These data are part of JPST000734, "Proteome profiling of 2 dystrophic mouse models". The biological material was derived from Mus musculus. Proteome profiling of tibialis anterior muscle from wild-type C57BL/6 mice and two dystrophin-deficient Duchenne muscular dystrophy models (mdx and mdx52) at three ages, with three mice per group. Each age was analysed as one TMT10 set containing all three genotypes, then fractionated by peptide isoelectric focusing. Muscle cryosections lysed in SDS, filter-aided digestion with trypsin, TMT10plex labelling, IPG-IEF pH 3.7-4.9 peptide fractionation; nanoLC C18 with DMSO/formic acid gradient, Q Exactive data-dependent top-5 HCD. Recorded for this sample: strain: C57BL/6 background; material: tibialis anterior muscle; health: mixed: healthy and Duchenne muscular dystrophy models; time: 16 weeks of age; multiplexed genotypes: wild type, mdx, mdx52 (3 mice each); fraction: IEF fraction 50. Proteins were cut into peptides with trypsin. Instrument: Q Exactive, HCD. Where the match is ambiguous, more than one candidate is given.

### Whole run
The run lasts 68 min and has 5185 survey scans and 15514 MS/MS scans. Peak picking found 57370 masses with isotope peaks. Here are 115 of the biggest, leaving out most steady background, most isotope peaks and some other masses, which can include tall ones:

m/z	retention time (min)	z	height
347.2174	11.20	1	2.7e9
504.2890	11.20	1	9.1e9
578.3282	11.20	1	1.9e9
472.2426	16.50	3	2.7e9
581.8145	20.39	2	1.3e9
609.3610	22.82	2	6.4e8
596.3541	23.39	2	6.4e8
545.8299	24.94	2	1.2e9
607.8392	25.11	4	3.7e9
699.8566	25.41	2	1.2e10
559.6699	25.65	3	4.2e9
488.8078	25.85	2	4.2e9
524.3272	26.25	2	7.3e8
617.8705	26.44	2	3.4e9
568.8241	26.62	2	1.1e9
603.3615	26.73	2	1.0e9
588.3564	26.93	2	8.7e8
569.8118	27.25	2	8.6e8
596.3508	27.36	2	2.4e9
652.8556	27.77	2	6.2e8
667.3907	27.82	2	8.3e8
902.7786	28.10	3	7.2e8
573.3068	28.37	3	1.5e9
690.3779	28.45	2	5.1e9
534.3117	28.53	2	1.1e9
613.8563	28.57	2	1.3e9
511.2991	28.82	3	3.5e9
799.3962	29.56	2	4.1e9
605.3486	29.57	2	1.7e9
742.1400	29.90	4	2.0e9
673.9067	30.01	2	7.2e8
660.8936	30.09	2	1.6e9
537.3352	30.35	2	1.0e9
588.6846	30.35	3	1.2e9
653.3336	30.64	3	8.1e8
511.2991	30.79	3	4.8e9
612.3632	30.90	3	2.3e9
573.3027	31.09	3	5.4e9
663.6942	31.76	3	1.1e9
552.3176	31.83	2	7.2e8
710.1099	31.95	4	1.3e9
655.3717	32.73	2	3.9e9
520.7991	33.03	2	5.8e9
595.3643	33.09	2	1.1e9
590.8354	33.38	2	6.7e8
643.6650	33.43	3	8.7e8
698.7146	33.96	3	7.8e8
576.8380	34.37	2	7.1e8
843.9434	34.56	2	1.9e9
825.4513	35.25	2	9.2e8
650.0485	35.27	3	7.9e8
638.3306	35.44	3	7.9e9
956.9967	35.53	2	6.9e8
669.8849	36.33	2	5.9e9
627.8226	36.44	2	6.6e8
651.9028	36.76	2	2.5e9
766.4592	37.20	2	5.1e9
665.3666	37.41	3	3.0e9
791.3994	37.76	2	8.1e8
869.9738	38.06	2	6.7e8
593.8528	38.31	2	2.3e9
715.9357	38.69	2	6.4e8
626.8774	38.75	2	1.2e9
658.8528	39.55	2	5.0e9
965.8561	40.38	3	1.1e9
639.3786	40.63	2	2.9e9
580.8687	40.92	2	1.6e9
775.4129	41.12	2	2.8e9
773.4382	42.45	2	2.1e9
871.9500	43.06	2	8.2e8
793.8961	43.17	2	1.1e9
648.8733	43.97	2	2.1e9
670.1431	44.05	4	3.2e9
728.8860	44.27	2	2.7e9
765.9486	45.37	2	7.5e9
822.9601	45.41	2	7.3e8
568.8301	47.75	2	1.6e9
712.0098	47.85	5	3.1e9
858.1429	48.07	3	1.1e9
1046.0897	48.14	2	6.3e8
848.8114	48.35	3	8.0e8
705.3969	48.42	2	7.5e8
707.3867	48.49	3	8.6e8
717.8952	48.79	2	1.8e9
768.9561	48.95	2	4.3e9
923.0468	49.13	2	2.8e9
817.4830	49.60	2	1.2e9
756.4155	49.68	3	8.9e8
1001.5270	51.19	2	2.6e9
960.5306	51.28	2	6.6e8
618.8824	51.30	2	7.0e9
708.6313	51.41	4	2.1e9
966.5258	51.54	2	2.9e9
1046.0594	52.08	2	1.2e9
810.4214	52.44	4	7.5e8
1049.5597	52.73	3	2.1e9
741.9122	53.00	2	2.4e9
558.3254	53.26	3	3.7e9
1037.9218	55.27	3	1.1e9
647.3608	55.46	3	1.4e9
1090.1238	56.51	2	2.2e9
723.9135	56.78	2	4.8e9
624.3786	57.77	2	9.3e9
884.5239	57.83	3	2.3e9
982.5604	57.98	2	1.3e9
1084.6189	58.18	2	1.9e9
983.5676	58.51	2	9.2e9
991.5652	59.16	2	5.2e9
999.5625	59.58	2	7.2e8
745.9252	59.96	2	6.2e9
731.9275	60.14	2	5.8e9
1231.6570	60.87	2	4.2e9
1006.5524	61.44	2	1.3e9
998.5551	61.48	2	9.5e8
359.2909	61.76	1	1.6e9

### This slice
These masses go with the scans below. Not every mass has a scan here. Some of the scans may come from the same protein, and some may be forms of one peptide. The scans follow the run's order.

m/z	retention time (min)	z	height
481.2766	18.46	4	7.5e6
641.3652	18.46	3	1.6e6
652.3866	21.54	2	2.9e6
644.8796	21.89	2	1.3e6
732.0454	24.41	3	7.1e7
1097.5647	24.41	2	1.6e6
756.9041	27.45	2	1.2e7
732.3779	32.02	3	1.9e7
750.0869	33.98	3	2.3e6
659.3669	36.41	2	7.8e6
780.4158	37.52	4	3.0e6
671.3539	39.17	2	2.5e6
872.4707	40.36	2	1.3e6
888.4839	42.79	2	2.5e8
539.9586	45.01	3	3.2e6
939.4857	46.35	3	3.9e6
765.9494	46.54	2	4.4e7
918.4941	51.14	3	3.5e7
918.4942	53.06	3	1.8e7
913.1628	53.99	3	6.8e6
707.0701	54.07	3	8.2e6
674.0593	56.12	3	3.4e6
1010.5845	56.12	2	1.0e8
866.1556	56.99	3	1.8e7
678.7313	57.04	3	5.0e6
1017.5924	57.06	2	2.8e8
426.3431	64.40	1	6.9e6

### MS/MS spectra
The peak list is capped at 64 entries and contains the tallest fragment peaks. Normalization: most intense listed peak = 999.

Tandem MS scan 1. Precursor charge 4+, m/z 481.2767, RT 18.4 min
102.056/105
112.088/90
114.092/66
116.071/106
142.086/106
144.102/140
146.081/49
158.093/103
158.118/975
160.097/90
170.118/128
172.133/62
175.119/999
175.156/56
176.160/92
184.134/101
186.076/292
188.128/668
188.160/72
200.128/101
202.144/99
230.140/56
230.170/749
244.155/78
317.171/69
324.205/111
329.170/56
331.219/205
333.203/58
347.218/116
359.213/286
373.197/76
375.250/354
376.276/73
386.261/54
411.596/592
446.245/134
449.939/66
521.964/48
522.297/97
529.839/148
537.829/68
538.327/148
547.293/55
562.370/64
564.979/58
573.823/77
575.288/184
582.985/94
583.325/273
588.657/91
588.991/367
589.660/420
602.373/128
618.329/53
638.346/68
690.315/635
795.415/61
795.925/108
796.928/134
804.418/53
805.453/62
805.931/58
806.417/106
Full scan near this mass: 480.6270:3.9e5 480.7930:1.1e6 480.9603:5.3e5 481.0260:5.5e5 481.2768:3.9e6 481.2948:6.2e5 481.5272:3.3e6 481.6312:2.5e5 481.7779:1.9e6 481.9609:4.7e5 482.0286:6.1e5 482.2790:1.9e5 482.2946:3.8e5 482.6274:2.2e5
Suggested sequence: [TMT6plex]-ESEDVK[TMT6plex]EK[TMT6plex]DR
Estimated probability: 99%
Interpreted peaks: imm(E) (102.056) | imm(R-NH3) (112.088) | y(1)-NH3+ (158.093) | y(1)+ (175.119) | tag ion (230.170) | y(3)++ (324.205) | a(1)+ (331.219) | b(1)+ (359.213) | y(6)+++ (411.596) | b(2)+ (446.245) | y(7)+++ (449.939) | y(9)+++ (521.964) | a(3)+ (547.293) | b(6)++ (573.823) | b(3)+ (575.288) | b(9)+++ (583.325) | b(7)++ (638.346) | b(4)+ (690.315)

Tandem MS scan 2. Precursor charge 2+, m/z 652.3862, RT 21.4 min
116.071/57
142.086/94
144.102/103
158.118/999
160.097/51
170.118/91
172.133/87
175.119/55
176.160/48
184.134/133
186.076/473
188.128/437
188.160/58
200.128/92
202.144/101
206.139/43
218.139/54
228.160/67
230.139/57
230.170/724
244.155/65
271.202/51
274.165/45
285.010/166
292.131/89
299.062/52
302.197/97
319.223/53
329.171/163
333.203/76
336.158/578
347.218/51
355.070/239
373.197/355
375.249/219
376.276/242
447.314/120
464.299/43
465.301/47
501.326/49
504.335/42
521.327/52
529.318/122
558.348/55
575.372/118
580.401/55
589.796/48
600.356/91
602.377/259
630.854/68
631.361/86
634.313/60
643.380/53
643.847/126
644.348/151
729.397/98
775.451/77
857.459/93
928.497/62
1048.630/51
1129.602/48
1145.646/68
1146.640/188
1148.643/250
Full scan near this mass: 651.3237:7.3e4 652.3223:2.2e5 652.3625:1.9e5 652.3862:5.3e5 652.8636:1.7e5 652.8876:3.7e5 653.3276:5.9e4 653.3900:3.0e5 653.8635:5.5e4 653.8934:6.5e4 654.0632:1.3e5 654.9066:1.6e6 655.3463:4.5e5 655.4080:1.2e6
Suggested sequence: [TMT6plex]-AK[Succinyl]AEQAK[TMT6plex]
Estimated probability: 40%
Alternatives: another sequence or form (confidence 60%)
Interpreted peaks: tag ion (230.170) | y(1)+ (376.276) | y(2)+ (447.314) | a(2)+ (501.326) | b(2)+ (529.318) | y(3)-NH3+ (558.348) | y(3)+ (575.372) | b(3)+ (600.356) | precursor-H2O++ (643.380) | b(4)+ (729.397) | y(5)+ (775.451) | b(5)+ (857.459) | b(6)+ (928.497)

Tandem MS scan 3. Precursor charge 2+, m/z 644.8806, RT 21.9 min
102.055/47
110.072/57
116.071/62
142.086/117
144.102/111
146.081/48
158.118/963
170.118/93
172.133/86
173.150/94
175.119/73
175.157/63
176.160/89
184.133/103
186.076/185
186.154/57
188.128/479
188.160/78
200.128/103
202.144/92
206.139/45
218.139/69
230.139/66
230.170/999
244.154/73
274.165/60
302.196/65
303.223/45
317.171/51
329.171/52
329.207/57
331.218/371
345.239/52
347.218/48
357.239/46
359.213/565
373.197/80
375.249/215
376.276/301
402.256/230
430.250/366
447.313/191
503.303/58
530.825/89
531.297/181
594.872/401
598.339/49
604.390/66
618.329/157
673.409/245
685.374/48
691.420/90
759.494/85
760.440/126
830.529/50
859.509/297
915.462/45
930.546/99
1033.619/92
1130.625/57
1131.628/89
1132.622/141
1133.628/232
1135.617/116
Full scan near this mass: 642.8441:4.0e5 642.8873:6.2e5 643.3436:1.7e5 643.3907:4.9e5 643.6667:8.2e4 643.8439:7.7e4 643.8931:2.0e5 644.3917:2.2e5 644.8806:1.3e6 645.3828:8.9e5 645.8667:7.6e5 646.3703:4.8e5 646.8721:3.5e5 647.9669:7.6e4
Suggested sequence: [TMT6plex]-EAPASK[Succinyl]K[TMT6plex]
Estimated probability: 90%
Interpreted peaks: imm(E) (102.055) | tag ion (230.170) | a(1)+ (331.218) | b(1)+ (359.213) | y(1)+ (376.276) | a(2)+ (402.256) | b(2)+ (430.250) | b(4)+ (598.339) | y(2)+ (604.390) | y(3)-H2O+ (673.409) | b(5)+ (685.374) | y(3)+ (691.420) | y(5)+ (859.509) | y(6)+ (930.546)

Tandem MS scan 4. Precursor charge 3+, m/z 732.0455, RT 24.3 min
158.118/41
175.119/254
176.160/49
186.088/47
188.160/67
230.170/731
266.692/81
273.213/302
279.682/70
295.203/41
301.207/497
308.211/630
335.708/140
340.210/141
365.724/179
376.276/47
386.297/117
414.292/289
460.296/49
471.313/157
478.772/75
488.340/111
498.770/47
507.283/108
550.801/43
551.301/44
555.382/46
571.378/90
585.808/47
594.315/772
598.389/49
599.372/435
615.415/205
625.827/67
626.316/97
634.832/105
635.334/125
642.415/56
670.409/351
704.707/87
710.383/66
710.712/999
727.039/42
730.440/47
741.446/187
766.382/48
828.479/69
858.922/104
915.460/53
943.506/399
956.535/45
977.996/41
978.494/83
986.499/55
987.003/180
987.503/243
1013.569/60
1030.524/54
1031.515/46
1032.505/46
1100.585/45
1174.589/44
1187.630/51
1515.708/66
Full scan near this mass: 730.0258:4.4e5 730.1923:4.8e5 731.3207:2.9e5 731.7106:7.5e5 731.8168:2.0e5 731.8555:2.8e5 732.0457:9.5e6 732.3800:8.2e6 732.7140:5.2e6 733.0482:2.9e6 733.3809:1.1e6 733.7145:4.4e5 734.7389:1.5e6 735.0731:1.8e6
Suggested sequence: [TMT6plex]-ALGQAASDSSGPEDM[Oxidation]K[TMT6plex]R
Estimated probability: 99%
Interpreted peaks: y(1)+ (175.119) | tag ion (230.170) | y(2)++ (266.692) | a(1)+ (273.213) | b(1)+ (301.207) | y(3)-CH4SO++ (308.211) | y(3)++ (340.210) | a(2)+ (386.297) | b(2)+ (414.292) | b(3)+ (471.313) | a(4)+ (571.378) | y(9)-CH4SO++ (594.315) | b(4)+ (599.372) | y(3)-CH4SO+ (615.415) | y(9)++ (626.316) | a(5)+ (642.415) | b(5)+ (670.409) | precursor-CH4SO+++ (710.712) | y(4)-CH4SO+ (730.440) | b(6)+ (741.446) | b(7)+ (828.479) | b(8)+ (943.506) | y(6)-CH4SO+ (956.535) | y(8)-CH4SO+ (1100.585) | b(11)+ (1174.589) | y(9)-CH4SO+ (1187.630) | b(14)+ (1515.708)

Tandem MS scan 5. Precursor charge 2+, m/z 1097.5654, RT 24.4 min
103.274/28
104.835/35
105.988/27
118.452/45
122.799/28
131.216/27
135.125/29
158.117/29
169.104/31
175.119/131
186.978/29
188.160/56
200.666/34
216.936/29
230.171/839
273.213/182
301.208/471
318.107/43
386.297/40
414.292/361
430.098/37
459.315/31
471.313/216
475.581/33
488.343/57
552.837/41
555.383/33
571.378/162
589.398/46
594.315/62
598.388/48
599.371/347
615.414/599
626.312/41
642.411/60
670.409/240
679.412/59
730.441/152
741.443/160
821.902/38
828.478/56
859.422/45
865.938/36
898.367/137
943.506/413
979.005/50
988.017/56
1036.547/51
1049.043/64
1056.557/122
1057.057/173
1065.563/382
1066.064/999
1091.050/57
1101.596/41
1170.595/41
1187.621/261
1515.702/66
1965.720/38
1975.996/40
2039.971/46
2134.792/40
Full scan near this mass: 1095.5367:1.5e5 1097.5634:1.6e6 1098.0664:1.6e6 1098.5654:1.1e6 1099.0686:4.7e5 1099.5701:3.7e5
Same neutral mass as scan 4, in a different charge state and at about the same time. Recurring here: scan 4's b(4)+, b(5)+, b(6)+, b(7)+, b(8)+, b(14)+, y(1)+ and y(9)++.
Suggested sequence: [TMT6plex]-ALGQAASDSSGPEDM[Oxidation]K[TMT6plex]R
Estimated probability: 99%
Interpreted peaks: y(1)+ (175.119) | tag ion (230.171) | a(1)+ (273.213) | b(1)+ (301.208) | a(2)+ (386.297) | b(2)+ (414.292) | b(3)+ (471.313) | a(4)+ (571.378) | y(9)-CH4SO++ (594.315) | b(4)+ (599.371) | y(3)-CH4SO+ (615.414) | y(9)++ (626.312) | a(5)+ (642.411) | b(5)+ (670.409) | y(3)+ (679.412) | y(4)-CH4SO+ (730.441) | b(6)+ (741.443) | b(7)+ (828.478) | b(8)+ (943.506) | precursor-CH4SO++ (1065.563) | y(9)-CH4SO+ (1187.621) | b(14)+ (1515.702)

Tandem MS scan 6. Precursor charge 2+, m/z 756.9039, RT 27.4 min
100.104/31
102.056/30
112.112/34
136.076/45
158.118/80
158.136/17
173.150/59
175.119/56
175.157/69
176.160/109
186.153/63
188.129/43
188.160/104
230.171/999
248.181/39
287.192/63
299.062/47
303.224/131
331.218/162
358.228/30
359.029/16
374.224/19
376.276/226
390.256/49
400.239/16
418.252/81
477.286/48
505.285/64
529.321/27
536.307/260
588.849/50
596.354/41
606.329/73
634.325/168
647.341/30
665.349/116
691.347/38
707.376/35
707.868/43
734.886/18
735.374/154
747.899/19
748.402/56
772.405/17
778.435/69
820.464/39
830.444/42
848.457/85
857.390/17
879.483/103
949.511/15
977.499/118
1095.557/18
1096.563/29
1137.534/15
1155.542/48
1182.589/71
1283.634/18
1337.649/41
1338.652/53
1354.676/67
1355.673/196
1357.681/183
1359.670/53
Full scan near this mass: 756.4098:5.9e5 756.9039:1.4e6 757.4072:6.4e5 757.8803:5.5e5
Suggested sequence: [TMT6plex]-TSSETLEC[Carbamidomethyl]K[TMT6plex]
Estimated probability: 99%
Interpreted peaks: imm(E) (102.056) | tag ion (230.171) | a(1)+ (303.224) | b(1)+ (331.218) | y(1)+ (376.276) | a(2)+ (390.256) | b(2)-H2O+ (400.239) | b(2)+ (418.252) | a(3)+ (477.286) | b(3)+ (505.285) | y(2)+ (536.307) | a(4)+ (606.329) | b(4)+ (634.325) | y(3)-H2O+ (647.341) | y(3)+ (665.349) | a(5)+ (707.376) | b(5)+ (735.374) | precursor-H2O++ (747.899) | y(4)+ (778.435) | a(6)+ (820.464) | b(6)-H2O+ (830.444) | b(6)+ (848.457) | y(5)+ (879.483) | a(7)+ (949.511) | b(7)+ (977.499) | y(7)+ (1095.557) | b(8)+ (1137.534) | y(8)+ (1182.589)

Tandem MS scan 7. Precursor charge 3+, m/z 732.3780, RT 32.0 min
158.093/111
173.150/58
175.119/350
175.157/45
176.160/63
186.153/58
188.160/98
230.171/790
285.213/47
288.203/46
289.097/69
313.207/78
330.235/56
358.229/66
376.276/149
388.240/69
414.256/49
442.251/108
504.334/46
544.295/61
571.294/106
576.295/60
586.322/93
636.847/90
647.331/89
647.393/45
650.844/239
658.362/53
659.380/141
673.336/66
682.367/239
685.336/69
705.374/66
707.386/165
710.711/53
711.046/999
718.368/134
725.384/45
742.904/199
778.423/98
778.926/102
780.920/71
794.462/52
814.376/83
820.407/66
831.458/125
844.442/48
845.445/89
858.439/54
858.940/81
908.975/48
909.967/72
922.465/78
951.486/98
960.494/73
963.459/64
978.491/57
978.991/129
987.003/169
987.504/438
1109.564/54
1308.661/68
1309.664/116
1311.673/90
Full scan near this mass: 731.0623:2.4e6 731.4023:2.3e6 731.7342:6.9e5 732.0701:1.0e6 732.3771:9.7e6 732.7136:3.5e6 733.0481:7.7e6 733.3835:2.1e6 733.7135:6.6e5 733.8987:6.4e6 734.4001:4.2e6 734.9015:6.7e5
Suggested sequence: [TMT6plex]-M[Oxidation]EENEK[TMT6plex]ELAAC[Carbamidomethyl]QLR
Estimated probability: 99%
Interpreted peaks: y(1)-NH3+ (158.093) | y(1)+ (175.119) | tag ion (230.171) | y(2)+ (288.203) | b(2)-CH4SO+ (442.251) | b(3)-CH4SO+ (571.294) | y(4)+ (576.295) | y(5)+ (647.331) | y(9)++ (659.380) | b(4)-CH4SO+ (685.336) | precursor-CH4SO+++ (711.046) | y(6)+ (718.368) | y(11)++ (780.920) | b(5)-CH4SO+ (814.376) | y(7)+ (831.458) | y(12)++ (845.445) | y(13)++ (909.967) | y(8)+ (960.494)

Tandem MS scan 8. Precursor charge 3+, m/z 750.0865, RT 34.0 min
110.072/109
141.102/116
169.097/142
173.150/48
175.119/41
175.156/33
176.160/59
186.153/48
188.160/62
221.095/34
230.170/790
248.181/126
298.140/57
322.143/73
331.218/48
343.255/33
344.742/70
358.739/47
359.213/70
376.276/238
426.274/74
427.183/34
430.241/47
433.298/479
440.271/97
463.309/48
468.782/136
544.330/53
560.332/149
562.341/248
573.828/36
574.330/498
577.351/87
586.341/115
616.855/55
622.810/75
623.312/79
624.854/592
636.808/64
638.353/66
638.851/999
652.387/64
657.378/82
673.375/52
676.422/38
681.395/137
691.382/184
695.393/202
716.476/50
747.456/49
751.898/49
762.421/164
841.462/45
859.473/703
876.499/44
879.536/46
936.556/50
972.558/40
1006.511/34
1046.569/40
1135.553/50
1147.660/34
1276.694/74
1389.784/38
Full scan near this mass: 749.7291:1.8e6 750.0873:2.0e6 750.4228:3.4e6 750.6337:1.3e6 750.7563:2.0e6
Suggested sequence: [TMT6plex]-EK[TMT6plex]YGPNELPAEEGK[TMT6plex]
Estimated probability: 99%
Interpreted peaks: internal PA-CO (141.102) | internal PA (169.097) | internal YG (221.095) | tag ion (230.170) | internal PAE (298.140) | a(1)+ (331.218) | b(2)++ (358.739) | b(1)+ (359.213) | y(1)+ (376.276) | internal PAEE (427.183) | y(6)++ (430.241) | y(2)+ (433.298) | b(3)++ (440.271) | b(4)++ (468.782) | y(3)-H2O+ (544.330) | y(3)+ (562.341) | b(6)++ (574.330) | b(7)++ (638.851) | y(4)-H2O+ (673.375) | y(4)+ (691.382) | b(8)++ (695.393) | b(2)+ (716.476) | y(5)+ (762.421) | y(6)-H2O+ (841.462) | y(6)+ (859.473) | b(3)+ (879.536) | b(4)+ (936.556) | y(7)+ (972.558) | b(6)+ (1147.660) | b(7)+ (1276.694) | b(8)+ (1389.784)

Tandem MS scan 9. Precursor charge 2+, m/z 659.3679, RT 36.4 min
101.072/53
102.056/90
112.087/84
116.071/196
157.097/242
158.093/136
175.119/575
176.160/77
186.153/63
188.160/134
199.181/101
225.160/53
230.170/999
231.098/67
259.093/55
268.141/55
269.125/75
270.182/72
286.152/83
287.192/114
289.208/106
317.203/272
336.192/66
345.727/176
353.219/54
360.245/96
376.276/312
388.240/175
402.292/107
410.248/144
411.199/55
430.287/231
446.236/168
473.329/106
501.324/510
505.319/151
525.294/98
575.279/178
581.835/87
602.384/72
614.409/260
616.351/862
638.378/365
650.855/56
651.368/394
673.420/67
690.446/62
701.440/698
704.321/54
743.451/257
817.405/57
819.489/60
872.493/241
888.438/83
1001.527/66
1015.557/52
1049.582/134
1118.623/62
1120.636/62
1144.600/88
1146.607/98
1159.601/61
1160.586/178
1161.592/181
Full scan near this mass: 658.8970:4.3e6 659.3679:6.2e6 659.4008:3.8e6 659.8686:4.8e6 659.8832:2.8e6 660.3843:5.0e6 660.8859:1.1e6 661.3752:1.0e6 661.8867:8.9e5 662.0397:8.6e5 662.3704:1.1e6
Suggested sequence: [TMT6plex]-SLALEEE[Methyl]QR
Estimated probability: 90%
Interpreted peaks: imm(Q) (101.072) | imm(E) (102.056) | imm(R-NH3) (112.087) | y(1)-NH3+ (158.093) | y(1)+ (175.119) | tag ion (230.170) | y(2)-NH3+ (286.152) | a(1)+ (289.208) | b(1)+ (317.203) | a(2)+ (402.292) | b(2)+ (430.287) | y(3)+ (446.236) | a(3)+ (473.329) | b(3)+ (501.324) | y(4)+ (575.279) | b(4)+ (614.409) | precursor-NH3++ (650.855) | y(5)+ (704.321) | b(5)+ (743.451) | y(6)+ (817.405) | b(6)+ (872.493) | y(7)+ (888.438) | y(8)+ (1001.527) | b(7)+ (1015.557)

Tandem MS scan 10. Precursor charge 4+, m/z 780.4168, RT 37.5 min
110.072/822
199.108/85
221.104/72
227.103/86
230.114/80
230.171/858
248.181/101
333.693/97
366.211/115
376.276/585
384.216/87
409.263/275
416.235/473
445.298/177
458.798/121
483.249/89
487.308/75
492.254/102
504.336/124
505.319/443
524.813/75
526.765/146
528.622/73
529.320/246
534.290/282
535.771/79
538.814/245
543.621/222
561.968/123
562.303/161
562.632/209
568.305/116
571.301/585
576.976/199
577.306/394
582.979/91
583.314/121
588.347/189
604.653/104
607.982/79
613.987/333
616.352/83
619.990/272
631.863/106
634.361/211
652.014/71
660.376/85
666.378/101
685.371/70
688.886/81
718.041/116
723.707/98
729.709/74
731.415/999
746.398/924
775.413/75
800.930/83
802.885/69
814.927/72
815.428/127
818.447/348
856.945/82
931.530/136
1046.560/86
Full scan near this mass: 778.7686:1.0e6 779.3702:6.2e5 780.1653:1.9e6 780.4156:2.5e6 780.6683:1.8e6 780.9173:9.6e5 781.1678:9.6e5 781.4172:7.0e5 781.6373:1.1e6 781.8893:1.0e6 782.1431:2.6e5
Suggested sequence: [TMT6plex]-TK[TMT6plex]EVC[Carbamidomethyl]VSGGDHTQLTDLSPEEK[TMT6plex] selected as M+1
Estimated probability: 99%
Interpreted peaks: imm(H) (110.072) | internal PE-CO (199.108) | internal PE (227.103) | internal TQ (230.114) | tag ion (230.171) | y(4)++ (366.211) | y(1)+ (376.276) | b(3)++ (409.263) | b(4)++ (458.798) | y(2)-H2O+ (487.308) | y(2)+ (505.319) | b(5)++ (538.814) | b(11)+++ (543.621) | b(12)+++ (577.306) | b(6)++ (588.347) | y(3)-H2O+ (616.352) | b(13)+++ (619.990) | b(7)++ (631.863) | y(3)+ (634.361) | b(8)++ (660.376) | b(9)++ (688.886) | b(16)+++ (729.709) | y(4)+ (731.415) | b(10)++ (746.398) | b(11)++ (814.927) | b(11)++ isotope (815.428) | y(5)+ (818.447) | b(12)-NH3++ (856.945) | y(6)+ (931.530) | y(7)+ (1046.560)

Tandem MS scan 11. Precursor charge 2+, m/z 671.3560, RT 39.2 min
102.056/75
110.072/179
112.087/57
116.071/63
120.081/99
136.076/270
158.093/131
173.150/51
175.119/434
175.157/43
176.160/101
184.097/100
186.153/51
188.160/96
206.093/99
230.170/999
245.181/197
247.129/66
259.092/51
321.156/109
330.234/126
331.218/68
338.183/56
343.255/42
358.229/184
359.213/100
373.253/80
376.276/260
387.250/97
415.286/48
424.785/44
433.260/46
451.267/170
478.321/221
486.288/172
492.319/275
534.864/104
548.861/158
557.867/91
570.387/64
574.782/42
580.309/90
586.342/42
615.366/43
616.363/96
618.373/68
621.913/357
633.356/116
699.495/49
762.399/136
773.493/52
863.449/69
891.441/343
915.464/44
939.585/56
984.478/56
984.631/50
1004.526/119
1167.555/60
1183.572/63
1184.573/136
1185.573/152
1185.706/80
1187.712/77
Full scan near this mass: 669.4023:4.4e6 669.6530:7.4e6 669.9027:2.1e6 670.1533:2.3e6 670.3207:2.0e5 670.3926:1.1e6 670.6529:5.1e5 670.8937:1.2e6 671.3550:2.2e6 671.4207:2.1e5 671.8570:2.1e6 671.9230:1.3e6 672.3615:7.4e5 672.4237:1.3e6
Suggested sequence: [TMT6plex]-QQFEELYR
Estimated probability: 99%
Interpreted peaks: imm(E) (102.056) | imm(R-NH3) (112.087) | imm(F) (120.081) | imm(Y) (136.076) | y(1)-NH3+ (158.093) | y(1)+ (175.119) | tag ion (230.170) | y(2)-NH3+ (321.156) | a(1)+ (330.234) | y(2)+ (338.183) | b(1)+ (358.229) | y(3)+ (451.267) | b(2)+ (486.288) | y(4)+ (580.309) | b(3)+ (633.356) | b(4)+ (762.399) | a(5)+ (863.449) | b(5)+ (891.441) | y(7)+ (984.478) | b(6)+ (1004.526)

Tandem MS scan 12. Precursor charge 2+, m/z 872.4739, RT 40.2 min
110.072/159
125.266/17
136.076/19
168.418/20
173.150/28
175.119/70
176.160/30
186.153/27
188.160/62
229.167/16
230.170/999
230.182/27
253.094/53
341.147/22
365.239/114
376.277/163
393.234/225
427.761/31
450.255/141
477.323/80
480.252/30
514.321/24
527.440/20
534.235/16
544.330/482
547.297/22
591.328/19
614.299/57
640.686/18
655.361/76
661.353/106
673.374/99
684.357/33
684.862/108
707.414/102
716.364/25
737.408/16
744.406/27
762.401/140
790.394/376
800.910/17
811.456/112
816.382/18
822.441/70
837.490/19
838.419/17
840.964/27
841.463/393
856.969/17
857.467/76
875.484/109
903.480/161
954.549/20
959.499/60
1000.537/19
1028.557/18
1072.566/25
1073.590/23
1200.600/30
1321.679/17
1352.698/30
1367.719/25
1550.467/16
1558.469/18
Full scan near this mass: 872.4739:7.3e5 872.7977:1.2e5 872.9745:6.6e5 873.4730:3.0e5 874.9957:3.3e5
Suggested sequence: [TMT6plex]-YGPNELPAEE[Dehydrated]GK[TMT6plex]
Estimated probability: 85%
Alternatives: another sequence or form (confidence 15%)
Interpreted peaks: imm(Y) (136.076) | tag ion (230.170) | internal PNE (341.147) | a(1)+ (365.239) | y(1)+ (376.277) | b(1)+ (393.234) | b(2)+ (450.255) | y(3)+ (544.330) | y(4)-H2O+ (655.361) | b(4)+ (661.353) | y(4)+ (673.374) | y(5)+ (744.406) | a(5)+ (762.401) | b(5)+ (790.394) | y(6)+ (841.463) | a(6)+ (875.484) | b(6)+ (903.480) | y(7)+ (954.549) | b(7)+ (1000.537)

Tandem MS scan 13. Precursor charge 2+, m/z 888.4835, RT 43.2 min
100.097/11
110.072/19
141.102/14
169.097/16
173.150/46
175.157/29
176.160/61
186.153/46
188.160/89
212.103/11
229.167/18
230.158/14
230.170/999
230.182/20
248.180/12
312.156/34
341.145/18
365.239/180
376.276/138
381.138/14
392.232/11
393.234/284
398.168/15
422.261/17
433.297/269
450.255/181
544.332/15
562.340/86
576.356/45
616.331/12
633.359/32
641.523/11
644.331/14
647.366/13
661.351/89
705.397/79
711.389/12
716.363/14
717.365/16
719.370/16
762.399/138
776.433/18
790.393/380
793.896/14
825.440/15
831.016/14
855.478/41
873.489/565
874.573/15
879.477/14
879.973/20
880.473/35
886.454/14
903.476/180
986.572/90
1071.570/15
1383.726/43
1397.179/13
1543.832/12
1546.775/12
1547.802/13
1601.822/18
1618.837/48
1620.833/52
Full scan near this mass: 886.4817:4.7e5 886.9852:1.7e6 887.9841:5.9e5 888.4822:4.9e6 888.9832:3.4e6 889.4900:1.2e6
Relative to scan 12, the neutral mass is about 32.02 Da heavier. The peaks in common include scan 12's b(1)+, b(2)+, b(4)+, b(5)+, b(6)+ and y(1)+. Moved by the same mass: that scan's y(4)+ to 705.397, y(5)+ to 776.433, y(6)+ to 873.489, y(7)+ to 986.572.
Suggested sequence: [TMT6plex]-YGPNELPAE[Methyl]EGK[TMT6plex]
Estimated probability: 85%
Alternatives: another sequence or form (confidence 15%)
Interpreted peaks: internal PA-CO (141.102) | internal PA (169.097) | internal PN (212.103) | tag ion (230.170) | internal PAE[Methyl] (312.156) | internal PNE (341.145) | a(1)+ (365.239) | y(1)+ (376.276) | b(1)+ (393.234) | internal GPNE (398.168) | a(2)+ (422.261) | y(2)+ (433.297) | b(2)+ (450.255) | y(3)-H2O+ (544.332) | y(3)+ (562.340) | a(4)+ (633.359) | b(4)-NH3+ (644.331) | b(4)+ (661.351) | y(4)+ (705.397) | a(5)+ (762.399) | y(5)+ (776.433) | b(5)+ (790.393) | y(6)-H2O+ (855.478) | y(6)+ (873.489) | precursor-H2O++ (879.477) | precursor-NH3++ (879.973) | precursor-NH3++ isotope (880.473) | b(6)-NH3+ (886.454) | b(6)+ (903.476) | y(7)+ (986.572) | b(8)+ (1071.570) | y(11)+ (1383.726)

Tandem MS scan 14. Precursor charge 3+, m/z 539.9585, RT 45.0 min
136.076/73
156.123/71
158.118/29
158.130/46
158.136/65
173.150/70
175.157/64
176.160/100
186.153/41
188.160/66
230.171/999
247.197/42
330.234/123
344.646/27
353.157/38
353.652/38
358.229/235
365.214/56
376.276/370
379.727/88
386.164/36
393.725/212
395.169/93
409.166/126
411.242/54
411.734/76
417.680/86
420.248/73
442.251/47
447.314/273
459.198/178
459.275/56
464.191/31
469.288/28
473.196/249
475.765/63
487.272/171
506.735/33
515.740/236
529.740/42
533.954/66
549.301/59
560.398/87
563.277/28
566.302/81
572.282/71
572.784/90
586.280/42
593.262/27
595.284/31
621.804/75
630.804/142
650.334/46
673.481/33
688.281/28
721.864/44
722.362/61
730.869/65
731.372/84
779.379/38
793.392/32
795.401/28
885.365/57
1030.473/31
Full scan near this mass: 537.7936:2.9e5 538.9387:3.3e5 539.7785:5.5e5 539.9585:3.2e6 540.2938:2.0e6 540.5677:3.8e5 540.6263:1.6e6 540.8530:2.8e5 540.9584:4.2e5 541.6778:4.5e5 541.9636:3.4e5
Suggested sequence: unidentified

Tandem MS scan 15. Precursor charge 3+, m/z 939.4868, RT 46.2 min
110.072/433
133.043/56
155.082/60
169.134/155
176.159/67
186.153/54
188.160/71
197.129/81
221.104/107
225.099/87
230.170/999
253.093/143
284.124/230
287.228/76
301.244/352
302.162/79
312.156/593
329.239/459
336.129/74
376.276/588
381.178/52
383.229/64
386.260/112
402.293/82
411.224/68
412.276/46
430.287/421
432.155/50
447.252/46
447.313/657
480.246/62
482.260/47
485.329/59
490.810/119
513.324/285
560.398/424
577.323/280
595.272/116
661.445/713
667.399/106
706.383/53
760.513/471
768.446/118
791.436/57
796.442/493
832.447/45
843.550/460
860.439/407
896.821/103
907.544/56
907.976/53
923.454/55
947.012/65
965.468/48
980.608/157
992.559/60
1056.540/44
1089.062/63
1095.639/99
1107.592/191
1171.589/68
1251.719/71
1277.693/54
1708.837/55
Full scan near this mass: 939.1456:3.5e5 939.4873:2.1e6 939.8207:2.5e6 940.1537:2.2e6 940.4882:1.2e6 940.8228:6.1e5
Suggested sequence: [TMT6plex]-VTM[Oxidation]PGEPVDVAC[Carbamidomethyl]GVDHM[Oxidation]VTLAK[TMT6plex]
Estimated probability: 99%
Interpreted peaks: imm(H) (110.072) | imm(C(cam)) (133.043) | internal PG (155.082) | internal PV-CO (169.134) | internal PV (197.129) | internal DH-CO (225.099) | tag ion (230.170) | internal DH (253.093) | internal PGE (284.124) | a(1)+ (301.244) | internal PVD (312.156) | b(1)+ (329.239) | y(1)+ (376.276) | internal PGEP (381.178) | a(2)+ (402.293) | internal PVDV (411.224) | b(2)-H2O+ (412.276) | b(2)+ (430.287) | internal C[Carbamidomethyl]GVD (432.155) | y(2)+ (447.313) | internal PGEPV (480.246) | internal PVDVA (482.260) | b(3)-CH4SO+ (513.324) | y(3)+ (560.398) | b(3)+ (577.323) | internal PGEPVD (595.272) | y(4)+ (661.445) | b(5)-CH4SO+ (667.399) | y(5)+ (760.513) | b(6)-CH4SO+ (796.442) | a(6)+ (832.447) | y(6)-CH4SO+ (843.550) | b(6)+ (860.439) | y(6)+ (907.544) | y(7)-CH4SO+ (980.608) | b(8)-CH4SO+ (992.559) | y(8)-CH4SO+ (1095.639) | b(9)-CH4SO+ (1107.592) | b(9)+ (1171.589) | y(10)-CH4SO+ (1251.719) | b(11)-CH4SO+ (1277.693) | b(15)-CH4SO+ (1708.837)

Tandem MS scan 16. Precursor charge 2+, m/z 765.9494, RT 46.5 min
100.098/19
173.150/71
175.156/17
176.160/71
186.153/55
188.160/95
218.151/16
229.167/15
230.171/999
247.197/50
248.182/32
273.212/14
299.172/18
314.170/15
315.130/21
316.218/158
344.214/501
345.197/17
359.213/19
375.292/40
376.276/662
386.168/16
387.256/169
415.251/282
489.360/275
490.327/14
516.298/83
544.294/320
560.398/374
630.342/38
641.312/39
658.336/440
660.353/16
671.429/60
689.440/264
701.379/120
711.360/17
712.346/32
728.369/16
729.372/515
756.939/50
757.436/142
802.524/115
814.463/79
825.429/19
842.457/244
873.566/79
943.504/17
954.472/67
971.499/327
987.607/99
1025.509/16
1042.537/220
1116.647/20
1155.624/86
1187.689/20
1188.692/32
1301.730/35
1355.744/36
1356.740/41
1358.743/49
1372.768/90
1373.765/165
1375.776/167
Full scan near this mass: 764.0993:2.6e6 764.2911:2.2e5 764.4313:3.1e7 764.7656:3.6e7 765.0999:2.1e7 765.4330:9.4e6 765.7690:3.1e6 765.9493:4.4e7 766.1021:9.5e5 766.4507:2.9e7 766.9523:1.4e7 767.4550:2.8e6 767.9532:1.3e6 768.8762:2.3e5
Suggested sequence: [TMT6plex]-NAENAIEALK[TMT6plex]
Estimated probability: 99%
Interpreted peaks: tag ion (230.171) | internal NAI (299.172) | internal AIE (314.170) | internal AEN (315.130) | a(1)+ (316.218) | b(1)+ (344.214) | y(1)+ (376.276) | internal AENA (386.168) | a(2)+ (387.256) | b(2)+ (415.251) | y(2)+ (489.360) | a(3)+ (516.298) | b(3)+ (544.294) | y(3)+ (560.398) | a(4)+ (630.342) | b(4)-NH3+ (641.312) | b(4)+ (658.336) | y(4)-H2O+ (671.429) | y(4)+ (689.440) | a(5)+ (701.379) | b(5)-H2O+ (711.360) | b(5)-NH3+ (712.346) | b(5)+ (729.372) | precursor-H2O++ (756.939) | precursor-NH3++ (757.436) | y(5)+ (802.524) | a(6)+ (814.463) | b(6)-NH3+ (825.429) | b(6)+ (842.457) | y(6)+ (873.566) | a(7)+ (943.504) | b(7)-NH3+ (954.472) | b(7)+ (971.499) | y(7)+ (987.607) | b(8)-NH3+ (1025.509) | b(8)+ (1042.537) | y(8)+ (1116.647) | b(9)+ (1155.624) | y(9)+ (1187.689)

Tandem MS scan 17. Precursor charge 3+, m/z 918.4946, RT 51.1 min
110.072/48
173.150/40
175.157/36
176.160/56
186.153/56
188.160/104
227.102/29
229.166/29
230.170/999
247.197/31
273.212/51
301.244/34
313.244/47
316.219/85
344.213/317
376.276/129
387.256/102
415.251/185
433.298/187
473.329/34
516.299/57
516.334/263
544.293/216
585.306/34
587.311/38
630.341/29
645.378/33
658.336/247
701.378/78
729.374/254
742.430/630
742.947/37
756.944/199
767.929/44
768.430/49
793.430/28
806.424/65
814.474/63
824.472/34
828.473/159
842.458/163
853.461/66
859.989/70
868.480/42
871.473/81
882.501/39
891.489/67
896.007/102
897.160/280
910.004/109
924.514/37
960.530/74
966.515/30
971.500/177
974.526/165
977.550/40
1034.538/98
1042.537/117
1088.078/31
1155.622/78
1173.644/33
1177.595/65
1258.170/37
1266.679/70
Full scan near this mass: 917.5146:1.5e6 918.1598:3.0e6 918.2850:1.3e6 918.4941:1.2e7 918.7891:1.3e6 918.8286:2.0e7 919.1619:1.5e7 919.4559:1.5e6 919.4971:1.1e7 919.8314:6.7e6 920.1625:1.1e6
Against scan 16, the neutral mass is about 1222.58 Da heavier. Recurring here: that scan's b(3)+, b(4)+, b(5)+, b(6)+, b(7)+, b(8)+, b(9)+ and y(1)+.
Suggested sequence: [TMT6plex]-NAENAIEALK[TMT6plex]E[Methyl]YEPEM[Oxidation]GK[TMT6plex]
Estimated probability: 80%
Alternatives: [TMT6plex]-NAENAIEALK[TMT6plex]E[Methyl]YEP[Oxidation]EMGK[TMT6plex] (confidence 10%)
The peaks do not settle the modification site.
Interpreted peaks (first sequence): internal EP (227.102) | tag ion (230.170) | a(1)+ (316.219) | b(1)+ (344.213) | y(1)+ (376.276) | a(2)+ (387.256) | b(2)+ (415.251) | y(2)+ (433.298) | a(3)+ (516.299) | y(3)-CH4SO+ (516.334) | b(3)+ (544.293) | a(4)+ (630.341) | y(4)-CH4SO+ (645.378) | b(4)+ (658.336) | a(5)+ (701.378) | b(5)+ (729.374) | y(5)-CH4SO+ (742.430) | b(10)++ (756.944) | internal K[TMT6plex]E[Methyl]YE (793.430) | y(5)+ (806.424) | b(11)++ (828.473) | b(6)+ (842.458) | y(6)-CH4SO+ (871.473) | precursor-CH4SO+++ (897.160) | b(12)++ (910.004) | b(7)+ (971.500) | b(13)++ (974.526) | y(7)-CH4SO+ (1034.538) | b(8)+ (1042.537) | b(9)+ (1155.622) | y(8)-CH4SO+ (1177.595)

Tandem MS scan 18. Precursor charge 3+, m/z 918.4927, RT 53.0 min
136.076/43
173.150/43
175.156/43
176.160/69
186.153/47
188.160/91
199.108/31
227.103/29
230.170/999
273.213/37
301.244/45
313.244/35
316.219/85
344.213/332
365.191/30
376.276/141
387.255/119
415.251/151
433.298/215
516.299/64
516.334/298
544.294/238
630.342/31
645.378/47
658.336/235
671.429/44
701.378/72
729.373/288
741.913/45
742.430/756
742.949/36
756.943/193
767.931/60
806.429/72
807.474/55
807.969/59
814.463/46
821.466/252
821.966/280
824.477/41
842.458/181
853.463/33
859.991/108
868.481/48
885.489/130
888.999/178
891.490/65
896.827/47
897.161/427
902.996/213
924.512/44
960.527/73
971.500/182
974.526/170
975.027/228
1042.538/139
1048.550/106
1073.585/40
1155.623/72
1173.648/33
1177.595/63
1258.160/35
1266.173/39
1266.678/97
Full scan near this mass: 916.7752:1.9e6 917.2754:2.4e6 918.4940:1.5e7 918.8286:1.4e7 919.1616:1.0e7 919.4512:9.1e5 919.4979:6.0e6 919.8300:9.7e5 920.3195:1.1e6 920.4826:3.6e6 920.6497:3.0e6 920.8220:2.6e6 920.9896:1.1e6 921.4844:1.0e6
Against scan 16, the neutral mass is about 1222.57 Da heavier. Shared peaks include that scan's b(3)+, b(4)+, b(5)+, b(6)+, b(7)+, b(8)+, b(9)+ and y(1)+.
Suggested sequence: [TMT6plex]-NAENAIEALK[TMT6plex]EYE[Methyl]PEM[Oxidation]GK[TMT6plex]
Estimated probability: 80%
Alternatives: [TMT6plex]-NAENAIEALK[TMT6plex]EYE[Methyl]P[Oxidation]EMGK[TMT6plex] (confidence 10%)
The peaks do not settle the modification site.
Interpreted peaks (first sequence): imm(Y) (136.076) | internal PE-CO (199.108) | internal PE (227.103) | tag ion (230.170) | a(1)+ (316.219) | b(1)+ (344.213) | y(1)+ (376.276) | a(2)+ (387.255) | b(2)+ (415.251) | y(2)+ (433.298) | a(3)+ (516.299) | y(3)-CH4SO+ (516.334) | b(3)+ (544.294) | a(4)+ (630.342) | y(4)-CH4SO+ (645.378) | b(4)+ (658.336) | internal EALK[TMT6plex] (671.429) | a(5)+ (701.378) | b(5)+ (729.373) | y(5)-CH4SO+ (742.430) | b(10)++ (756.943) | y(5)+ (806.429) | a(6)+ (814.463) | b(11)++ (821.466) | b(11)++ isotope (821.966) | b(6)+ (842.458) | y(6)-CH4SO+ (885.489) | precursor-CH4SO+++ (897.161) | b(12)++ (902.996) | b(7)+ (971.500) | b(13)++ (974.526) | b(13)++ isotope (975.027) | b(8)+ (1042.538) | y(7)-CH4SO+ (1048.550) | b(9)+ (1155.623) | y(8)-CH4SO+ (1177.595)

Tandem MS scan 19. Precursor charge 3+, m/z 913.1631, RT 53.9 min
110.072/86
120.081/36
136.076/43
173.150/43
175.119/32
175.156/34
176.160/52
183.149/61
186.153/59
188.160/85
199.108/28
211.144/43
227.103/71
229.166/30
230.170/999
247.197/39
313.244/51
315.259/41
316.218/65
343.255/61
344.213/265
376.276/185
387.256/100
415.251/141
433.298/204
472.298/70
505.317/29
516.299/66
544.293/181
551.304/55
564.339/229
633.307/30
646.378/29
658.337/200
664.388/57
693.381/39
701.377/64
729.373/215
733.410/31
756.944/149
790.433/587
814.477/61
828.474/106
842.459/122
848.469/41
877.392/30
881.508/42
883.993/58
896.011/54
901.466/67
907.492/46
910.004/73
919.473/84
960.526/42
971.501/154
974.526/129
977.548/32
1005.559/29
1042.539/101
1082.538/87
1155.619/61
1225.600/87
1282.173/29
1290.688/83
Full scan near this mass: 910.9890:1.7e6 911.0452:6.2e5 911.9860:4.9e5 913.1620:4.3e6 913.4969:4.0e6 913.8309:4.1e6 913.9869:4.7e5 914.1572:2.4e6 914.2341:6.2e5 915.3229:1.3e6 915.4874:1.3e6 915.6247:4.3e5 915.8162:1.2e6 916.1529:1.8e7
Against scan 16, the neutral mass is about 1206.58 Da heavier. Shared peaks include that scan's b(3)+, b(4)+, b(5)+, b(6)+, b(7)+, b(8)+, b(9)+ and y(1)+.
Suggested sequence: [TMT6plex]-NAENAIEALK[TMT6plex]E[Methyl]YEPEMGK[TMT6plex]
Estimated probability: 90%
Interpreted peaks: imm(Y) (136.076) | internal EP-CO (199.108) | internal EP (227.103) | tag ion (230.170) | a(1)+ (316.218) | b(1)+ (344.213) | y(1)+ (376.276) | a(2)+ (387.256) | b(2)+ (415.251) | y(2)+ (433.298) | a(3)+ (516.299) | b(3)+ (544.293) | y(3)+ (564.339) | internal K[TMT6plex]E[Methyl]Y-H2O (646.378) | b(4)+ (658.337) | internal K[TMT6plex]E[Methyl]Y (664.388) | y(4)+ (693.381) | a(5)+ (701.377) | b(5)+ (729.373) | b(10)++ (756.944) | y(5)+ (790.433) | b(11)++ (828.474) | b(6)+ (842.459) | y(10)++ (848.469) | y(11)++ (883.993) | y(6)-H2O+ (901.466) | precursor-NH3+++ (907.492) | b(12)++ (910.004) | y(6)+ (919.473) | b(7)+ (971.501) | b(13)++ (974.526) | b(8)+ (1042.539) | y(7)+ (1082.538) | b(9)+ (1155.619) | y(8)+ (1225.600)

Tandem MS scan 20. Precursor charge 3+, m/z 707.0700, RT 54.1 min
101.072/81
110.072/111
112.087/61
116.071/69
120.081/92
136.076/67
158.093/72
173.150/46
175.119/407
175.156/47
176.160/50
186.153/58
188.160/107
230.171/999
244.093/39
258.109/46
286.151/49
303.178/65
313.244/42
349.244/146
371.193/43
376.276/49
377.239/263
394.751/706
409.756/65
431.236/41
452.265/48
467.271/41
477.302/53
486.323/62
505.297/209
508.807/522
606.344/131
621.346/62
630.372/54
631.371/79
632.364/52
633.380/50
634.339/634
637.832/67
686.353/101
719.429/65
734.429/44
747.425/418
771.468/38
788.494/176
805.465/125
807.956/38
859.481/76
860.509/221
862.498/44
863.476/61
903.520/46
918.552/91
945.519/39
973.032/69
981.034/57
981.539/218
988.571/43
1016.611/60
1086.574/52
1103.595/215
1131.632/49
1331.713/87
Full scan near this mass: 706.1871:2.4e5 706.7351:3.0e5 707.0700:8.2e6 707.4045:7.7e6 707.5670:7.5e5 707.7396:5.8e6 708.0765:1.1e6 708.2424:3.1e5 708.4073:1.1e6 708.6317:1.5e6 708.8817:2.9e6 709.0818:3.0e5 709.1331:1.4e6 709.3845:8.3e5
Suggested sequence: [TMT6plex]-FQELLQDLDK[TMT6plex]QQR
Estimated probability: 99%
Interpreted peaks: imm(Q) (101.072) | imm(R-NH3) (112.087) | imm(F) (120.081) | y(1)-NH3+ (158.093) | y(1)+ (175.119) | tag ion (230.171) | internal QD (244.093) | internal QE (258.109) | y(2)-NH3+ (286.151) | y(2)+ (303.178) | a(1)+ (349.244) | internal QEL (371.193) | b(1)+ (377.239) | y(4)++ (394.751) | y(3)+ (431.236) | y(5)++ (452.265) | a(2)+ (477.302) | internal K[TMT6plex]Q (486.323) | b(2)+ (505.297) | y(6)++ (508.807) | a(3)+ (606.344) | y(8)-H2O++ (621.346) | b(3)+ (634.339) | a(4)+ (719.429) | y(10)-H2O++ (734.429) | b(4)+ (747.425) | y(4)-NH3+ (771.468) | y(4)+ (788.494) | y(11)++ (807.956) | b(5)+ (860.509) | y(12)-NH3++ (863.476) | y(5)+ (903.520) | b(6)+ (988.571) | y(6)+ (1016.611) | b(7)-NH3+ (1086.574) | b(7)+ (1103.595) | y(7)+ (1131.632) | b(9)+ (1331.713)

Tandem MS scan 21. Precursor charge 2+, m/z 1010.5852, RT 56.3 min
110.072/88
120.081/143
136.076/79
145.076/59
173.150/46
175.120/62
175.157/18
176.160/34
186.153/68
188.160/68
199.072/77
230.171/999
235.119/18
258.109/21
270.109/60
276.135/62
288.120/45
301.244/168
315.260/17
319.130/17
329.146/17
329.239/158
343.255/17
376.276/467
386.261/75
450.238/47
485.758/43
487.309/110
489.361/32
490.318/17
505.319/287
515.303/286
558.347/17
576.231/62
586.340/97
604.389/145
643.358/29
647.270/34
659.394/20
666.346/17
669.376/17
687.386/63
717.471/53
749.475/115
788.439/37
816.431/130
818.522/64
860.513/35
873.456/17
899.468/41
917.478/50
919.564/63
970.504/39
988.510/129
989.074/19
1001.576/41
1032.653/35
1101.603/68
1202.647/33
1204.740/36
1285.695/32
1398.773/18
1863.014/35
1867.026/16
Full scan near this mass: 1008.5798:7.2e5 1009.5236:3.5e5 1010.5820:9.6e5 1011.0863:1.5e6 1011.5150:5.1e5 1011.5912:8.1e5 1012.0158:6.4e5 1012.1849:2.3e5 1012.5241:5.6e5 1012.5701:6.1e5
Suggested sequence: [TMT6plex]-VGEATETALTTLVEK[TMT6plex]
Estimated probability: 99%
Interpreted peaks: tag ion (230.171) | internal GEA (258.109) | a(1)+ (301.244) | b(1)+ (329.239) | y(1)+ (376.276) | b(2)+ (386.261) | a(3)+ (487.309) | y(2)+ (505.319) | b(3)+ (515.303) | a(4)+ (558.347) | b(4)+ (586.340) | y(3)+ (604.389) | a(5)+ (659.394) | b(5)-H2O+ (669.376) | b(5)+ (687.386) | y(4)+ (717.471) | a(6)+ (788.439) | b(6)+ (816.431) | y(5)+ (818.522) | b(7)-H2O+ (899.468) | b(7)+ (917.478) | y(6)+ (919.564) | b(8)-H2O+ (970.504) | b(8)+ (988.510) | precursor-H2O++ (1001.576) | y(7)+ (1032.653) | b(9)+ (1101.603) | b(10)+ (1202.647) | y(9)+ (1204.740) | b(11)-H2O+ (1285.695) | b(12)-H2O+ (1398.773)

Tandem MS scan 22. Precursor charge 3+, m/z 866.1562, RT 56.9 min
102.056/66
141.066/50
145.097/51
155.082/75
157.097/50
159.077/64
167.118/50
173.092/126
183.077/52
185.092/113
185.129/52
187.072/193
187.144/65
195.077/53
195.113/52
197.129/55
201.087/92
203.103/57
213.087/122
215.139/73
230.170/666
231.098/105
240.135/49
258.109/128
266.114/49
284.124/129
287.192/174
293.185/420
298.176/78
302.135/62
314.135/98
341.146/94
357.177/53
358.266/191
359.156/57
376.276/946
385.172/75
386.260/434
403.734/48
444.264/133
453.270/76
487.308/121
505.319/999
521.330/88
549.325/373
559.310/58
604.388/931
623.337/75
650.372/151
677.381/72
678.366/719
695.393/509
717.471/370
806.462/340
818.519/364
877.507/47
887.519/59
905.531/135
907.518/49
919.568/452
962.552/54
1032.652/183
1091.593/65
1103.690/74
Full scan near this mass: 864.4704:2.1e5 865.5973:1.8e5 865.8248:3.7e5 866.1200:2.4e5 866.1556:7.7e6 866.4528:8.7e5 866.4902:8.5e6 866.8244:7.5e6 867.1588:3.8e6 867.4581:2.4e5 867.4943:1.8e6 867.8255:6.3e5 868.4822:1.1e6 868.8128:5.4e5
Compared with scan 21, the neutral mass is about 576.29 Da heavier. Shared peaks include that scan's y(1)+, y(2)+, y(3)+, y(4)+, y(5)+, y(6)+ and y(7)+. Moved by the same mass: that scan's b(1)+ to 905.531 (b(6)+ here), b(2)+ to 962.552 (b(7)+ here), b(3)+ to 1091.593 (b(8)+ here).
Suggested sequence: GVYEK[TMT6plex]VGEATETALTTLVEK[TMT6plex]
Estimated probability: 99%
Interpreted peaks: imm(E) (102.056) | internal AT-CO (145.097) | internal AT-H2O (155.082) | b(2)+ (157.097) | internal GE-CO (159.077) | internal AT (173.092) | internal EA-H2O (183.077) | internal TT-H2O (185.092) | internal AL (185.129) | internal GE (187.072) | internal LT-CO (187.144) | internal LT-H2O (197.129) | internal EA (201.087) | internal TT (203.103) | internal TE-H2O (213.087) | internal LT (215.139) | tag ion (230.170) | internal TE (231.098) | internal GEA (258.109) | internal EAT-H2O (284.124) | internal EAT (302.135) | internal VGEA (357.177) | y(1)-H2O+ (358.266) | internal GEAT (359.156) | y(1)+ (376.276) | b(5)++ (403.734) | b(6)-H2O++ (444.264) | b(6)++ (453.270) | y(2)-H2O+ (487.308) | y(2)+ (505.319) | y(3)+ (604.388) | b(10)-H2O++ (623.337) | internal YEK[TMT6plex] (650.372) | y(4)+ (717.471) | b(5)+ (806.462) | y(5)+ (818.519) | b(6)-H2O+ (887.519) | b(6)+ (905.531) | y(6)+ (919.568) | b(7)+ (962.552) | y(7)+ (1032.652) | b(8)+ (1091.593) | y(8)+ (1103.690)

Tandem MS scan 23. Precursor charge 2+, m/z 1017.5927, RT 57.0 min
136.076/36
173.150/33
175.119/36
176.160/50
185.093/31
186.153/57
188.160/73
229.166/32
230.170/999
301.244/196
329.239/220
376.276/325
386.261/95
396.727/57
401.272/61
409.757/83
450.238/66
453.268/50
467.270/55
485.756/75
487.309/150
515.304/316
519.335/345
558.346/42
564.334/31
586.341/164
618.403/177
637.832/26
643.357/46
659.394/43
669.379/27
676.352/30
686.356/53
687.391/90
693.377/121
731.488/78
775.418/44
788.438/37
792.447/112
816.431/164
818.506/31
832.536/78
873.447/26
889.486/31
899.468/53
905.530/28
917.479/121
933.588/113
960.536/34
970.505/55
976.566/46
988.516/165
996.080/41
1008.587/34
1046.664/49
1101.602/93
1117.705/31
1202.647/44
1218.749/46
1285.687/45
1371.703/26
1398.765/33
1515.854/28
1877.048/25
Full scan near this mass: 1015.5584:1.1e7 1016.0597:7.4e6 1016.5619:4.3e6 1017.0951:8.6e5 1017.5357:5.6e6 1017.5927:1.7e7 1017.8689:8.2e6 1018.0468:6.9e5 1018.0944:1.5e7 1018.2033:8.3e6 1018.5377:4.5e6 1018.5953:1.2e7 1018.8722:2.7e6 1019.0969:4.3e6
Compared with scan 21, the neutral mass is about 14.02 Da heavier. Shared peaks include that scan's b(4)+, b(5)+, b(6)+, b(7)+, b(8)+, b(9)+, b(10)+ and y(1)+. Moved by the same mass: that scan's y(2)+ to 519.335, y(3)+ to 618.403, y(4)+ to 731.488, y(5)+ to 832.536, y(6)+ to 933.588.
Suggested sequence: [TMT6plex]-VGEATETALTTLVE[Methyl]K[TMT6plex]
Estimated probability: 90%
Interpreted peaks: tag ion (230.170) | a(1)+ (301.244) | b(1)+ (329.239) | y(1)+ (376.276) | b(2)+ (386.261) | a(3)+ (487.309) | b(3)+ (515.304) | y(2)+ (519.335) | a(4)+ (558.346) | b(4)+ (586.341) | y(3)+ (618.403) | a(5)+ (659.394) | b(5)-H2O+ (669.379) | b(5)+ (687.391) | y(4)+ (731.488) | a(6)+ (788.438) | b(6)+ (816.431) | y(5)+ (832.536) | a(7)+ (889.486) | b(7)-H2O+ (899.468) | b(7)+ (917.479) | y(6)+ (933.588) | b(8)-H2O+ (970.505) | b(8)+ (988.516) | precursor-H2O++ (1008.587) | y(7)+ (1046.664) | b(9)+ (1101.602) | y(8)+ (1117.705) | b(10)+ (1202.647) | y(9)+ (1218.749) | b(11)-H2O+ (1285.687) | b(12)-H2O+ (1398.765) | b(13)+ (1515.854)

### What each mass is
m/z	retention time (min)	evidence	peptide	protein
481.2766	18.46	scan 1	[TMT6plex]-ESEDVK[TMT6plex]EK[TMT6plex]DR	Akap12
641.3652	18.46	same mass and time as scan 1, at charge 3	[TMT6plex]-ESEDVK[TMT6plex]EK[TMT6plex]DR	Akap12
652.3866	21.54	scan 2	[TMT6plex]-AK[Succinyl]AEQAK[TMT6plex] (only a guess)	Trdn, if the peptide is right
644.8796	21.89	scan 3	[TMT6plex]-EAPASK[Succinyl]K[TMT6plex]	Trdn
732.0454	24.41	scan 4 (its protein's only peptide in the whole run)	[TMT6plex]-ALGQAASDSSGPEDM[Oxidation]K[TMT6plex]R	Nomo1 (rests on one peptide)
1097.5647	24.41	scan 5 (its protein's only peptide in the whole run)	[TMT6plex]-ALGQAASDSSGPEDM[Oxidation]K[TMT6plex]R	Nomo1 (rests on one peptide)
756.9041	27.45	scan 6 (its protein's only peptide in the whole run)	[TMT6plex]-TSSETLEC[Carbamidomethyl]K[TMT6plex]	Nes (rests on one peptide)
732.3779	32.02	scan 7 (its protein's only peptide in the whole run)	[TMT6plex]-M[Oxidation]EENEK[TMT6plex]ELAAC[Carbamidomethyl]QLR	Kif5b (rests on one peptide)
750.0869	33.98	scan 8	[TMT6plex]-EK[TMT6plex]YGPNELPAEEGK[TMT6plex]	Atp2a1
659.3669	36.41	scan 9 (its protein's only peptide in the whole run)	[TMT6plex]-SLALEEE[Methyl]QR	Hhatl (rests on one peptide)
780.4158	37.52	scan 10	[TMT6plex]-TK[TMT6plex]EVC[Carbamidomethyl]VSGGDHTQLTDLSPEEK[TMT6plex] selected as M+1	Akap12
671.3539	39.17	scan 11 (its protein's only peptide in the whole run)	[TMT6plex]-QQFEELYR	Nup188 (rests on one peptide)
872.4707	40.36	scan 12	[TMT6plex]-YGPNELPAEE[Dehydrated]GK[TMT6plex]	Atp2a1
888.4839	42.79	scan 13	[TMT6plex]-YGPNELPAE[Methyl]EGK[TMT6plex]	Atp2a1
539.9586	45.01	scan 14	no label	-
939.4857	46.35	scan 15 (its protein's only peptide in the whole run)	[TMT6plex]-VTM[Oxidation]PGEPVDVAC[Carbamidomethyl]GVDHM[Oxidation]VTLAK[TMT6plex]	Rcc1l (rests on one peptide)
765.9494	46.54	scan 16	[TMT6plex]-NAENAIEALK[TMT6plex]	Atp2a1 (or a close relative)
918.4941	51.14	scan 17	[TMT6plex]-NAENAIEALK[TMT6plex]E[Methyl]YEPEM[Oxidation]GK[TMT6plex] (site uncertain)	Atp2a1 (or a close relative)
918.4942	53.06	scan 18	[TMT6plex]-NAENAIEALK[TMT6plex]EYE[Methyl]PEM[Oxidation]GK[TMT6plex] (site uncertain)	Atp2a1 (or a close relative)
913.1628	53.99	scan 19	[TMT6plex]-NAENAIEALK[TMT6plex]E[Methyl]YEPEMGK[TMT6plex]	Atp2a1 (or a close relative)
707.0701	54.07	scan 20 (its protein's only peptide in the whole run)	[TMT6plex]-FQELLQDLDK[TMT6plex]QQR	Gadd45gip1 (rests on one peptide)
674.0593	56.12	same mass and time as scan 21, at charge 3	[TMT6plex]-VGEATETALTTLVEK[TMT6plex]	Atp2a1
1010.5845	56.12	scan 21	[TMT6plex]-VGEATETALTTLVEK[TMT6plex]	Atp2a1
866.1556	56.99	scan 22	GVYEK[TMT6plex]VGEATETALTTLVEK[TMT6plex]	Atp2a1
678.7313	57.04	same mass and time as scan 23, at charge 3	[TMT6plex]-VGEATETALTTLVE[Methyl]K[TMT6plex]	Atp2a1
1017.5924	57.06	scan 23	[TMT6plex]-VGEATETALTTLVE[Methyl]K[TMT6plex]	Atp2a1
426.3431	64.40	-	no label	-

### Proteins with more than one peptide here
- Scans 1 and 10: 2 peptides of A-kinase anchor protein 12 (Akap12, Q9WTQ5). These scans cover residues 93-102 and 450-471 of its 1684 residues.
- Scans 8, 12, 13, 16, 17, 18, 19, 21, 22 and 23: 6 peptides of Sarcoplasmic/endoplasmic reticulum calcium ATPase 1 (Atp2a1, Q8R429). These scans cover residues 34-47, 111-128 and 432-451 of its 994 residues. 2 of the peptides could also come from a close relative.